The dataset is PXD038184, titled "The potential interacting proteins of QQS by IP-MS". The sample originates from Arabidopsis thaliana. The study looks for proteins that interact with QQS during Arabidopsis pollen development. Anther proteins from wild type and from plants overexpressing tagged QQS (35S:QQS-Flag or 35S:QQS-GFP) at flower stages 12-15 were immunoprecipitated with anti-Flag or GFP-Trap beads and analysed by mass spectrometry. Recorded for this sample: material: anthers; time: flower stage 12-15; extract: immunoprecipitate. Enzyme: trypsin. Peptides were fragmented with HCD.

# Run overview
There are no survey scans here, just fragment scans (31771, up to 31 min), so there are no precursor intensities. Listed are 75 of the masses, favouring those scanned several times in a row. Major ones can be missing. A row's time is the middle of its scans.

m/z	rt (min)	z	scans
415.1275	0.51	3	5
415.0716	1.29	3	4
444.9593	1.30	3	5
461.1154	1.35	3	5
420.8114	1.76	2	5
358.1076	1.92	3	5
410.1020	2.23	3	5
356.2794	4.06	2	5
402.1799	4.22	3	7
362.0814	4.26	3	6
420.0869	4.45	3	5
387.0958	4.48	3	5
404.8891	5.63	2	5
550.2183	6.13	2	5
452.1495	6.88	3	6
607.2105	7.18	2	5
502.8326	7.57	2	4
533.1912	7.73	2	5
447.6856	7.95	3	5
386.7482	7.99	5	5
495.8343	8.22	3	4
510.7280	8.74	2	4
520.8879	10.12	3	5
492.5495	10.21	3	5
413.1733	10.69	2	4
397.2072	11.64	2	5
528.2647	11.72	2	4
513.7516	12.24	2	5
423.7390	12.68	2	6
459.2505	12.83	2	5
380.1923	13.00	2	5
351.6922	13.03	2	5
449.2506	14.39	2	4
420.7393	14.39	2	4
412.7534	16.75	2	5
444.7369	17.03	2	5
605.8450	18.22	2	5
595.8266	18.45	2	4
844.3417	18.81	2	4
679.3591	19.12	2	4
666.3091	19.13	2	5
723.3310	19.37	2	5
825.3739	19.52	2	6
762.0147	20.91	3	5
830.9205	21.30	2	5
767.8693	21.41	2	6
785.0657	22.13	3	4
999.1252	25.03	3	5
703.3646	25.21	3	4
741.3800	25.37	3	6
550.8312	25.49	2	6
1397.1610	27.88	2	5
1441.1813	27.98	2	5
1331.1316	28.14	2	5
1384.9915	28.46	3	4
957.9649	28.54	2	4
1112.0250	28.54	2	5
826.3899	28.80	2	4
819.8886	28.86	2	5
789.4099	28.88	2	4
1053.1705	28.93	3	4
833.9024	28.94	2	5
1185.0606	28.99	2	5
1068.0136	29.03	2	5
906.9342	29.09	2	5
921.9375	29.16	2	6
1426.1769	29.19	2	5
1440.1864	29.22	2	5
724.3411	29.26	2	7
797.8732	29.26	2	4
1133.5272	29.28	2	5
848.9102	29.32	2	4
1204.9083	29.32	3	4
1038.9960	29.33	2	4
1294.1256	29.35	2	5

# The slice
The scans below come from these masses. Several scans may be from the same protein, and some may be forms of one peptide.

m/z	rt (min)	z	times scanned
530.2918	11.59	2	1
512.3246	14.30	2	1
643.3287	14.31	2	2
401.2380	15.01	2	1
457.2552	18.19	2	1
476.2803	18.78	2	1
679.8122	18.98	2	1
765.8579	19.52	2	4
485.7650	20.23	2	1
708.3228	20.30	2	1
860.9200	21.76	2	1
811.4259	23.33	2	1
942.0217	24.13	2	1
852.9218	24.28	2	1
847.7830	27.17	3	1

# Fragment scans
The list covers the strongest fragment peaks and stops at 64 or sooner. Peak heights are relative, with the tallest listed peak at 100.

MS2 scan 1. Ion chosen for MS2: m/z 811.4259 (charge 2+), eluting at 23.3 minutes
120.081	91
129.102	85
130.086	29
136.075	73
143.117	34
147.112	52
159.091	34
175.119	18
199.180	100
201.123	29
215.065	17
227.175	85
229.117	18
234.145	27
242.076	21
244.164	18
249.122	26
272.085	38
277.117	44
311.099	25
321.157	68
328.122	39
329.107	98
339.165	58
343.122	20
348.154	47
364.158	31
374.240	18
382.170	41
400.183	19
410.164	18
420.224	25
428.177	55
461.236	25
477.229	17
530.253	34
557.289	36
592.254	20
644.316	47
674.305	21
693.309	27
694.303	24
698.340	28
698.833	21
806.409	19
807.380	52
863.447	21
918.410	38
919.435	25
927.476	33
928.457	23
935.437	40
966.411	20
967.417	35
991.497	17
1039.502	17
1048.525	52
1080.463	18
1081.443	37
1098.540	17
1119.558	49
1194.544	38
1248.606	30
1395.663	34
Best hit: LLFEALQYSHVC(pam)K
Conf.: fairly high
From: Sedoheptulose-1,7-bisphosphatase, chloroplastic (At3g55800, P46283)
Assignments: 120.081 -> Imm-F, 129.102 -> y1-H2O+, 130.086 -> y1-NH3+, 136.075 -> Imm-Y, 147.112 -> y1+, 199.180 -> a2+, 227.175 -> b2+, 249.122 -> internal FE-CO, 277.117 -> internal FE, 321.157 -> y2+, 348.154 -> internal FEA, 374.240 -> b3+, 420.224 -> y3+, 461.236 -> internal LFEA, 557.289 -> y4+, 644.316 -> y5+, 698.340 -> y11++, 807.380 -> y6+, 918.410 -> y7-NH3+, 935.437 -> y7+, 1048.525 -> y8+, 1119.558 -> y9+, 1248.606 -> y10+, 1395.663 -> y11+

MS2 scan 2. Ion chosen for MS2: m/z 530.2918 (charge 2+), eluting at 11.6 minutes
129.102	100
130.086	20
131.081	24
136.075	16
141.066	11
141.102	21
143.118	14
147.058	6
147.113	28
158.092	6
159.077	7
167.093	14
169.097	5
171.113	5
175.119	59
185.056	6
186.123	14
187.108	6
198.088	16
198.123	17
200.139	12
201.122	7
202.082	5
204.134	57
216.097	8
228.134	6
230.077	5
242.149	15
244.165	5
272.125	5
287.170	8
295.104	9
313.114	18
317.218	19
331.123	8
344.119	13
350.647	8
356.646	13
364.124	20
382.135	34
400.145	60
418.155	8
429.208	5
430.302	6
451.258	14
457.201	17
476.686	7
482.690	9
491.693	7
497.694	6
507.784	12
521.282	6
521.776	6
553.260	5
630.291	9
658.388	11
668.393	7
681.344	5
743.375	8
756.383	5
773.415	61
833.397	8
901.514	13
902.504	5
Best hit: (cam)-TKDNNLLGK
Conf.: fairly high
From: Heat shock 70 kDa protein 1 (HSP70-1, P22953) (or a close relative)
Assignments: 129.102 -> y1-H2O+, 130.086 -> y1-NH3+, 131.081 -> a1+, 147.113 -> y1+, 159.077 -> b1+, 186.123 -> y2-H2O+, 187.108 -> y2-NH3+, 204.134 -> y2+, 287.170 -> b2+, 317.218 -> y3+, 344.119 -> internal DNN, 430.302 -> y4+, 451.258 -> y8++, 457.201 -> internal DNNL, 521.282 -> prec-H2O++, 521.776 -> prec-NH3++, 630.291 -> b5+, 658.388 -> y6+, 743.375 -> b6+, 756.383 -> y7-NH3+, 773.415 -> y7+, 901.514 -> y8+

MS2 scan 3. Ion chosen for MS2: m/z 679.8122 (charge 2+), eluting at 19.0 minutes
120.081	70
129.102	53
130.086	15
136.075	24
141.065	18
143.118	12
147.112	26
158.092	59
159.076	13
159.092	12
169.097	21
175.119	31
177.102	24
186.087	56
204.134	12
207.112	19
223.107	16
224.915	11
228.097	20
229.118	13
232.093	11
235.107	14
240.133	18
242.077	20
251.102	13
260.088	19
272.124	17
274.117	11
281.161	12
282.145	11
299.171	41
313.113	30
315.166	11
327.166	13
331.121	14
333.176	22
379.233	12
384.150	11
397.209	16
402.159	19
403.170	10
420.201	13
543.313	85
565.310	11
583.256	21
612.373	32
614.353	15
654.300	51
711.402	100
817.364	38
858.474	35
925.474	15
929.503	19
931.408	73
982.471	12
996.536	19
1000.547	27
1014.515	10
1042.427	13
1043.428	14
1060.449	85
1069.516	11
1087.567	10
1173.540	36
Best hit: NALENYAYNMR
Conf.: high
From: Heat shock 70 kDa protein 1 (HSP70-1, P22953) (or a close relative)
Assignments: 136.075 -> Imm-Y, 158.092 -> a2+, 175.119 -> y1+, 186.087 -> b2+, 281.161 -> b3-H2O+, 282.145 -> b3-NH3+, 299.171 -> b3+, 420.201 -> y3+, 654.300 -> y5+, 817.364 -> y6+, 931.408 -> y7+, 1043.428 -> y8-NH3+, 1060.449 -> y8+, 1173.540 -> y9+

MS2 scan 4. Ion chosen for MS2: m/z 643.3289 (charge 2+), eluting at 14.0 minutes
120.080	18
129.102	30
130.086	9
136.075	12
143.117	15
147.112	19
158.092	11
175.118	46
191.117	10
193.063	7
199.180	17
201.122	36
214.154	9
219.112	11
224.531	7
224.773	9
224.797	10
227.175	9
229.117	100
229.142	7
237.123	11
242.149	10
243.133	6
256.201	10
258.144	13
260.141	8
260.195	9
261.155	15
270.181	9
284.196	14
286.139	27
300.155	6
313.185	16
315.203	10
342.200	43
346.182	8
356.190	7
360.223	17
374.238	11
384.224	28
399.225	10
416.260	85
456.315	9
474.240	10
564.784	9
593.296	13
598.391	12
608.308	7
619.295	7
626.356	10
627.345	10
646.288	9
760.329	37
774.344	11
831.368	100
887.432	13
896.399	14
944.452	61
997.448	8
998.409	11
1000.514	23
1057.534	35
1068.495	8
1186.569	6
Best hit: VEIIAND(cam)QGNR
Conf.: fairly high
From: Heat shock 70 kDa protein 1 (HSP70-1, P22953) (or a close relative)
Assignments: 158.092 -> y1-NH3+, 175.118 -> y1+, 199.180 -> internal II-CO, 201.122 -> a2+, 227.175 -> internal II, 229.117 -> b2+, 243.133 -> internal EI, 342.200 -> b3+, 346.182 -> y3+, 474.240 -> y4+, 646.288 -> y5+, 760.329 -> y6+, 831.368 -> y7+, 944.452 -> y8+, 1057.534 -> y9+, 1186.569 -> y10+

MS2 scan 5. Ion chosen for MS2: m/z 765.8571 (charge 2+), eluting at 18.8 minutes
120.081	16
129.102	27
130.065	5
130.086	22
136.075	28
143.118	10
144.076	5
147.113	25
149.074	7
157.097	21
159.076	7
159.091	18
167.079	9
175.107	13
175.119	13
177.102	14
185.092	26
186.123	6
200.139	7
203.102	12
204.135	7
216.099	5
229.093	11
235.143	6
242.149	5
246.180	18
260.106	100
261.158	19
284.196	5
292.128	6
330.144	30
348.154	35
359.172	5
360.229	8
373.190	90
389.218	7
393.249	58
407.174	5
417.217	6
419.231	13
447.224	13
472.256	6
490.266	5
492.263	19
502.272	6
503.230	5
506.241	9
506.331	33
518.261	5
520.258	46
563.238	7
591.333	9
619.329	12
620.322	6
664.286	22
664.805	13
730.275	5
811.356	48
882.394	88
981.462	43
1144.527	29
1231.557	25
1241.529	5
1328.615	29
Best hit: TTPSYVAFTD(cam)SER
Conf.: low
Also possible: TTPSYVAFTDSE(cam)R (very low)
From: Heat shock 70 kDa protein 1 (HSP70-1, P22953) (or a close relative), if the peptide is right
Assignments, taking the likeliest candidate: 120.081 -> Imm-F, 136.075 -> Imm-Y, 175.107 -> a2+, 175.119 -> y1+, 185.092 -> b2-H2O+, 203.102 -> b2+, 330.144 -> internal PSY-H2O, 348.154 -> internal PSY, 419.231 -> internal VAFT, 447.224 -> internal PSYV, 518.261 -> internal PSYVA, 563.238 -> y4+, 664.286 -> y5+, 664.805 -> y11++, 811.356 -> y6+, 882.394 -> y7+, 981.462 -> y8+, 1144.527 -> y9+, 1231.557 -> y10+, 1328.615 -> y11+

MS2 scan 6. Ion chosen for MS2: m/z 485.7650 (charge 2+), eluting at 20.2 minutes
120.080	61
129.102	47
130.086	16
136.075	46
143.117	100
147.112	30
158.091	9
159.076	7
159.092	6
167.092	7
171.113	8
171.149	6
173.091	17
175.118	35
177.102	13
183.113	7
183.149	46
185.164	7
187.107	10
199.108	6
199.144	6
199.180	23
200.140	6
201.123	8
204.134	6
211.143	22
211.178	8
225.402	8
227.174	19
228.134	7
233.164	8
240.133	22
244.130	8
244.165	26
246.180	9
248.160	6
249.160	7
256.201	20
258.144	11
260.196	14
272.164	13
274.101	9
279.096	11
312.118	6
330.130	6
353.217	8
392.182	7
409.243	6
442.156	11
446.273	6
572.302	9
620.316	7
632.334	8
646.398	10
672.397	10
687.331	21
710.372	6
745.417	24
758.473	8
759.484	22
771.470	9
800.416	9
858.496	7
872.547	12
Best hit: (cam)-LIDYYVK
Conf.: medium
From: Sedoheptulose-1,7-bisphosphatase, chloroplastic (At3g55800, P46283), if the peptide is right
Assignments: 129.102 -> y1-H2O+, 130.086 -> y1-NH3+, 136.075 -> Imm-Y, 143.117 -> a1+, 147.112 -> y1+, 171.113 -> b1+, 246.180 -> y2+, 256.201 -> a2+, 392.182 -> internal IDY, 409.243 -> y3+, 442.156 -> internal DYY, 572.302 -> y4+, 687.331 -> y5+, 800.416 -> y6+

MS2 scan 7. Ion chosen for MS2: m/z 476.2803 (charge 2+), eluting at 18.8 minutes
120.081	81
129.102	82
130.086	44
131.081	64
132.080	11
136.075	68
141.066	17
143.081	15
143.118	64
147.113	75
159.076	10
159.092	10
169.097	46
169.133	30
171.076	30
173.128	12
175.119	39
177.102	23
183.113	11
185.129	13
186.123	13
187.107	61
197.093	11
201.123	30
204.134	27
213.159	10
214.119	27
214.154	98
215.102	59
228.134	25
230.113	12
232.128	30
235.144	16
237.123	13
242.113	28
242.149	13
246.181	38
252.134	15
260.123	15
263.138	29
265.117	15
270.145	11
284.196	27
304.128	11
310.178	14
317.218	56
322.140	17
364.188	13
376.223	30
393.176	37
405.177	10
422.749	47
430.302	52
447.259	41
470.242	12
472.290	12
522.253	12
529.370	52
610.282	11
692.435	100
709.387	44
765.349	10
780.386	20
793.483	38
Best hit: (cam)-TTYVLAVK
Conf.: fairly high
From: Sedoheptulose-1,7-bisphosphatase, chloroplastic (At3g55800, P46283)
Assignments: 129.102 -> y1-H2O+, 130.086 -> y1-NH3+, 131.081 -> a1+, 136.075 -> Imm-Y, 147.113 -> y1+, 159.076 -> b1+, 232.128 -> a2+, 242.113 -> b2-H2O+, 246.181 -> y2+, 260.123 -> b2+, 284.196 -> internal VLA, 317.218 -> y3+, 364.188 -> internal TYV, 376.223 -> internal YVL, 405.177 -> b3-H2O+, 430.302 -> y4+, 447.259 -> internal YVLA, 522.253 -> b4+, 529.370 -> y5+, 692.435 -> y6+, 793.483 -> y7+

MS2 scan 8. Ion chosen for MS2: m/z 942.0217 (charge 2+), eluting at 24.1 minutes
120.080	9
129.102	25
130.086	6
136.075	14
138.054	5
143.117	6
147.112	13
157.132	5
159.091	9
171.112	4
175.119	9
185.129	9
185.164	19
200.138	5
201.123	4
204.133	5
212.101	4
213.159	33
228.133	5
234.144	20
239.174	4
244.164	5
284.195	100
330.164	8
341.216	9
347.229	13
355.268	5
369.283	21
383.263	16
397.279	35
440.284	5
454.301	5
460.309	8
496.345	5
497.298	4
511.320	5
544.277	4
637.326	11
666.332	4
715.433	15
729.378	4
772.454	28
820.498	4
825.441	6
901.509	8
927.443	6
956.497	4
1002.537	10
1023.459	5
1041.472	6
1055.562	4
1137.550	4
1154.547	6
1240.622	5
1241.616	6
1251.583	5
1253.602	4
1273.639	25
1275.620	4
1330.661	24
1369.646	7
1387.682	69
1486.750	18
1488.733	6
Best hit: IVALVGGPC(pam)TEGPGTIISK
Conf.: medium
From: Protein transport protein SEC23 F (SEC23F, Q8VXX0), if the peptide is right
Assignments: 129.102 -> y1-H2O+, 130.086 -> y1-NH3+, 143.117 -> internal VA-CO, 147.112 -> y1+, 157.132 -> internal AL-CO, 171.112 -> internal VA, 185.129 -> internal AL, 185.164 -> a2+, 201.123 -> internal IS, 212.101 -> internal GGP, 213.159 -> b2+, 234.144 -> y2+, 284.195 -> b3+, 341.216 -> internal ALVG, 347.229 -> y3+, 369.283 -> a4+, 383.263 -> internal VALV, 397.279 -> b4+, 460.309 -> y4+, 496.345 -> b5+, 637.326 -> y12++, 715.433 -> y7+, 772.454 -> y8+, 1002.537 -> y10+, 1273.639 -> y12+, 1330.661 -> y13+, 1387.682 -> y14+, 1486.750 -> y15+

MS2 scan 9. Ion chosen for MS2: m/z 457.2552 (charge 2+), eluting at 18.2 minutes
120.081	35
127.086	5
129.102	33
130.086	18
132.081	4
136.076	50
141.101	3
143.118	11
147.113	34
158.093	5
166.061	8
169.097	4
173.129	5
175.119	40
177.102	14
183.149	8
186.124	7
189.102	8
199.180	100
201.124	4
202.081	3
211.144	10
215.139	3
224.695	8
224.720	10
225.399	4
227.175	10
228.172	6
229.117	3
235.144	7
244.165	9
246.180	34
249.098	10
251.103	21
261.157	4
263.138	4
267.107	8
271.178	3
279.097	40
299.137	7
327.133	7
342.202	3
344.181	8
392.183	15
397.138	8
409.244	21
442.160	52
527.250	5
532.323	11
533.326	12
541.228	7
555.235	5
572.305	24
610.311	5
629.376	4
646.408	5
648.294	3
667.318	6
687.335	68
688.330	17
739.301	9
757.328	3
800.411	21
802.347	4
Best hit: LIDYYVK
Conf.: high
From: Sedoheptulose-1,7-bisphosphatase, chloroplastic (At3g55800, P46283)
Assignments: 129.102 -> y1-H2O+, 130.086 -> y1-NH3+, 136.076 -> Imm-Y, 147.113 -> y1+, 199.180 -> a2+, 201.124 -> internal ID-CO, 227.175 -> b2+, 228.172 -> y2-H2O+, 229.117 -> internal ID, 235.144 -> internal YV-CO, 246.180 -> y2+, 251.103 -> internal DY-CO, 263.138 -> internal YV, 279.097 -> internal DY, 299.137 -> internal YY-CO, 327.133 -> internal YY, 342.202 -> b3+, 392.183 -> internal IDY, 409.244 -> y3+, 442.160 -> internal DYY, 541.228 -> internal DYYV, 572.305 -> y4+, 687.335 -> y5+, 800.411 -> y6+

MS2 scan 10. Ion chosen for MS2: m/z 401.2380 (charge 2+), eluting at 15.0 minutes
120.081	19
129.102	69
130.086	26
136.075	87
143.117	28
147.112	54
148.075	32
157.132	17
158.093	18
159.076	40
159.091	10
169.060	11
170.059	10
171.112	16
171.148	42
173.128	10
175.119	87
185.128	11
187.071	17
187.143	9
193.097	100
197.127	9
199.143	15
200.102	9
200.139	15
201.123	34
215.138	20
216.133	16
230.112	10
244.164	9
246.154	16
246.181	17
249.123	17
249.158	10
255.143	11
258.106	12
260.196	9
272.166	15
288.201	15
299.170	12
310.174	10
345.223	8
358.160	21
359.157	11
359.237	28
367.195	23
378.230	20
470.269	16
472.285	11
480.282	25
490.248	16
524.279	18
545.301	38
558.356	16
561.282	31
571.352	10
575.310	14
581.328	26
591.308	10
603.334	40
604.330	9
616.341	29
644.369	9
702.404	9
Best hit: VVLEDVK
Conf.: fairly high
From: PWWP domain-containing protein 6 (PDP6, Q9LK91)
Assignments: 129.102 -> y1-H2O+, 130.086 -> y1-NH3+, 147.112 -> y1+, 171.148 -> a2+, 199.143 -> b2+, 246.181 -> y2+, 490.248 -> y4+, 603.334 -> y5+, 702.404 -> y6+

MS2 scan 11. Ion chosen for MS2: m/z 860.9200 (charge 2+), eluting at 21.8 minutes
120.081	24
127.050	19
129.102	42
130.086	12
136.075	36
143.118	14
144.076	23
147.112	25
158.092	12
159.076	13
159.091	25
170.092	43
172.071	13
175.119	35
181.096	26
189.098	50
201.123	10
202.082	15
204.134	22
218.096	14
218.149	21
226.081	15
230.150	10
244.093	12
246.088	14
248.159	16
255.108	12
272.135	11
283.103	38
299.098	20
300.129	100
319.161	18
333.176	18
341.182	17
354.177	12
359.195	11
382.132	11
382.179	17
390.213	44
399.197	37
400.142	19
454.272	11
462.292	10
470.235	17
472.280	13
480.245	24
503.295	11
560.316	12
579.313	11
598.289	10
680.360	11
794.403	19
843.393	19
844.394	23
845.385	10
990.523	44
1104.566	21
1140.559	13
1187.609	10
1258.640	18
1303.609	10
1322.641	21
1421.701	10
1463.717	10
Best hit: (cam)-NQVAM(ox)NPVNTVFDAK
Conf.: fairly high
From: Heat shock 70 kDa protein 1 (HSP70-1, P22953) (or a close relative)
Assignments: 120.081 -> Imm-F, 129.102 -> y1-H2O+, 130.086 -> y1-NH3+, 144.076 -> a1+, 147.112 -> y1+, 172.071 -> b1+, 201.123 -> y2-NH3+, 218.149 -> y2+, 272.135 -> a2+, 283.103 -> b2-NH3+, 300.129 -> b2+, 333.176 -> y3+, 399.197 -> b3+, 470.235 -> b4+, 480.245 -> y4+, 579.313 -> y5+, 680.360 -> y6+, 794.403 -> y7+, 990.523 -> y9+, 1104.566 -> y10+, 1187.609 -> y11-CH4SO+, 1258.640 -> y12-CH4SO+, 1322.641 -> y12+, 1421.701 -> y13+

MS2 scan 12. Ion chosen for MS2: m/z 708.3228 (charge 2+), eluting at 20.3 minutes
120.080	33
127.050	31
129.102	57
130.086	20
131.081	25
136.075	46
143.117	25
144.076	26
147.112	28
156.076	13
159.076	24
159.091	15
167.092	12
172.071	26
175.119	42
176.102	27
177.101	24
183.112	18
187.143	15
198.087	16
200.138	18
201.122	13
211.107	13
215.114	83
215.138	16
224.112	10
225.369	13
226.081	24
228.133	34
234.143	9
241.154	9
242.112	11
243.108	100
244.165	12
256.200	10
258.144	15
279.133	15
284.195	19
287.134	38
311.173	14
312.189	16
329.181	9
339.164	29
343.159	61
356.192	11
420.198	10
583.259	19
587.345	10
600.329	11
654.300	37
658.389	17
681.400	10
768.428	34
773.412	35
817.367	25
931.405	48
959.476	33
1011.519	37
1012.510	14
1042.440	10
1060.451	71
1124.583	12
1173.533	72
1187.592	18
Against scan 3, the neutral mass is about 57.02 Da heavier. Shared peaks include scan 3's y1+, y3+, y5+, y6+, y7+, y8+ and y9+. Moved by the same mass: that scan's b2+ to 243.108, b3+ to 356.192.
Best hit: (cam)-NALENYAYNMR
Conf.: medium
From: Heat shock 70 kDa protein 1 (HSP70-1, P22953) (or a close relative), if the peptide is right
Assignments: 136.075 -> Imm-Y, 144.076 -> a1+, 172.071 -> b1+, 175.119 -> y1+, 215.114 -> a2+, 226.081 -> b2-NH3+, 243.108 -> b2+, 339.164 -> b3-NH3+, 356.192 -> b3+, 420.198 -> y3+, 583.259 -> y4+, 654.300 -> y5+, 817.367 -> y6+, 931.405 -> y7+, 1042.440 -> y8-H2O+, 1060.451 -> y8+, 1173.533 -> y9+

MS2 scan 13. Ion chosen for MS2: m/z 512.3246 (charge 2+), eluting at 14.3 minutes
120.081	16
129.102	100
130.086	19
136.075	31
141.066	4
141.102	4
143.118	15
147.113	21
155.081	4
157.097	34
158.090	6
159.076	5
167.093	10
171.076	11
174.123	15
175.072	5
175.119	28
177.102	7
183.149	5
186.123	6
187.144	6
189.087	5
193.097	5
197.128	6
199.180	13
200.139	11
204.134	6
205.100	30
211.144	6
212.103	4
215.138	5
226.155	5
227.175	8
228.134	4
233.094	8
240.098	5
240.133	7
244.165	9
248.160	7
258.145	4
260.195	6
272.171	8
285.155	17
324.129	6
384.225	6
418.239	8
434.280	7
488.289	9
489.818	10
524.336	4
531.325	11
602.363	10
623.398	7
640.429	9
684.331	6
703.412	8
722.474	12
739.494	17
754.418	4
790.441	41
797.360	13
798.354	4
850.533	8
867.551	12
Best hit: (cam)-VQVVLRPR
Conf.: fairly high
From: Protease Do-like 2, chloroplastic (DEGP2, O82261)
Assignments: 129.102 -> a1+, 157.097 -> b1+, 158.090 -> y1-NH3+, 175.119 -> y1+, 272.171 -> y2+, 285.155 -> b2+, 384.225 -> b3+, 434.280 -> y7++, 524.336 -> y4-NH3+, 623.398 -> y5-NH3+, 640.429 -> y5+, 722.474 -> y6-NH3+, 739.494 -> y6+, 867.551 -> y7+

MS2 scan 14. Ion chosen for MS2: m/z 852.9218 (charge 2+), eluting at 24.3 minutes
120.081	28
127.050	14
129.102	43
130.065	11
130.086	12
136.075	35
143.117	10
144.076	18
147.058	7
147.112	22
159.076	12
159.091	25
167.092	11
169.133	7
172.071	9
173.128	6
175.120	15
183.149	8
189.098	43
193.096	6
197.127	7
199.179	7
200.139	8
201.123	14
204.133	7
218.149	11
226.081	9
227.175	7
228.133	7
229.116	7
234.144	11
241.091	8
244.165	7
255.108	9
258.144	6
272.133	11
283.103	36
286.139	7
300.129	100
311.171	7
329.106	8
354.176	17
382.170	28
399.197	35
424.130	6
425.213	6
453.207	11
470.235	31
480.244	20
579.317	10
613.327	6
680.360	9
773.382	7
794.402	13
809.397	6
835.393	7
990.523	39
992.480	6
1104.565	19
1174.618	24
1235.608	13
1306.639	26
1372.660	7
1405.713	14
Compared with scan 11, this peptide measures about 16.00 Da lighter. The peaks in common include scan 11's y1+, y2+, y4+, y5+, y6+, y7+, y9+ and y10+. Shifted by that mass: that scan's y12+ to 1306.639, y13+ to 1405.713.
Best hit: (cam)-NQVAMNPVNTVFDAK
Conf.: fairly high
From: Heat shock 70 kDa protein 1 (HSP70-1, P22953) (or a close relative)
Assignments: 120.081 -> Imm-F, 129.102 -> y1-H2O+, 130.086 -> y1-NH3+, 144.076 -> a1+, 147.112 -> y1+, 169.133 -> internal PV-CO, 172.071 -> b1+, 197.127 -> internal PV, 200.139 -> y2-H2O+, 201.123 -> y2-NH3+, 218.149 -> y2+, 228.133 -> internal QV, 272.133 -> a2+, 283.103 -> b2-NH3+, 300.129 -> b2+, 311.171 -> internal NPV, 382.170 -> b3-NH3+, 399.197 -> b3+, 425.213 -> internal NPVN, 453.207 -> b4-NH3+, 470.235 -> b4+, 480.244 -> y4+, 579.317 -> y5+, 680.360 -> y6+, 794.402 -> y7+, 990.523 -> y9+, 1104.565 -> y10+, 1235.608 -> y11+, 1306.639 -> y12+, 1372.660 -> b12+, 1405.713 -> y13+

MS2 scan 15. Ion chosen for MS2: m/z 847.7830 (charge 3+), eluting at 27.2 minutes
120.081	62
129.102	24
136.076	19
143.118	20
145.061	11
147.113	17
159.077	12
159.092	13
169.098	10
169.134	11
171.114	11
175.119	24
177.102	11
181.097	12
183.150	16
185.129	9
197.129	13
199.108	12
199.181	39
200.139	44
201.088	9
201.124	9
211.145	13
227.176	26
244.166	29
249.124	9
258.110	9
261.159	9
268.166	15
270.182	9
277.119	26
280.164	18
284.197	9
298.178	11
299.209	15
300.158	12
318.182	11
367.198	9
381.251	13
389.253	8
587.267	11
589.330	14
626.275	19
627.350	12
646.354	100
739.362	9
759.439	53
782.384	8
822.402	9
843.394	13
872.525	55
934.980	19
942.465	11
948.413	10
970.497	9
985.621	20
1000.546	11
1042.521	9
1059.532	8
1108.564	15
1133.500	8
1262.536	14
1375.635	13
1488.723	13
Best hit: LLFEVAPLGLLIENAGGFSSDGH(cam)K
Conf.: very low
Also possible: LLFEVAPLGLLIENAGGFSSD(cam)GHK (very low)
From: Sedoheptulose-1,7-bisphosphatase, chloroplastic (At3g55800, P46283), if the peptide is right
Assignments, taking the likeliest candidate: 120.081 -> Imm-F, 129.102 -> y1-H2O+, 147.113 -> y1+, 199.181 -> a2+, 227.176 -> b2+, 268.166 -> internal VAP, 284.197 -> internal LGL, 300.158 -> internal EVA, 381.251 -> internal VAPL, 934.980 -> y18++, 948.413 -> y9+, 970.497 -> y19++, 1133.500 -> y11+, 1262.536 -> y12+, 1375.635 -> y13+, 1488.723 -> y14+

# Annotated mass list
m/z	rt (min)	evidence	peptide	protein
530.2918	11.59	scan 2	(cam)-TKDNNLLGK	HSP70-1 (or a close relative)
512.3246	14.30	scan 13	(cam)-VQVVLRPR	DEGP2
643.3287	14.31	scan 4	VEIIAND(cam)QGNR	HSP70-1 (or a close relative)
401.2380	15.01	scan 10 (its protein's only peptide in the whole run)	VVLEDVK	PDP6 (rests on one peptide)
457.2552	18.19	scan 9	LIDYYVK	At3g55800
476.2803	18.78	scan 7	(cam)-TTYVLAVK	At3g55800
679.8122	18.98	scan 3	NALENYAYNMR	HSP70-1 (or a close relative)
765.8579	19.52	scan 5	TTPSYVAFTD(cam)SER (only a guess)	HSP70-1 (or a close relative), if the peptide is right
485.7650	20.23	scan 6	(cam)-LIDYYVK (uncertain)	At3g55800, if the peptide is right
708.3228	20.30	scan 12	(cam)-NALENYAYNMR (uncertain)	HSP70-1 (or a close relative), if the peptide is right
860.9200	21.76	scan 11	(cam)-NQVAM(ox)NPVNTVFDAK	HSP70-1 (or a close relative)
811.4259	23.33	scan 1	LLFEALQYSHVC(pam)K	At3g55800
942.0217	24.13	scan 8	IVALVGGPC(pam)TEGPGTIISK (uncertain)	SEC23F, if the peptide is right
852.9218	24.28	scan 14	(cam)-NQVAMNPVNTVFDAK	HSP70-1 (or a close relative)
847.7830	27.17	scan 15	LLFEVAPLGLLIENAGGFSSDGH(cam)K (only a guess)	At3g55800, if the peptide is right

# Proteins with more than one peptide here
- Scans 1, 7 and 9: 3 peptides of Sedoheptulose-1,7-bisphosphatase, chloroplastic (At3g55800, P46283). These scans cover residues 139-151, 223-230 and 278-284 of its 393 residues. Scans 6 and 15 may belong here too.
- Scans 2, 3, 4, 11 and 14: 4 peptides of Heat shock 70 kDa protein 1 (HSP70-1, P22953). These scans cover residues 29-39, 60-74, 456-464 and 546-556 of its 651 residues. Each could also come from a close relative. Scans 5 and 12 may belong here too.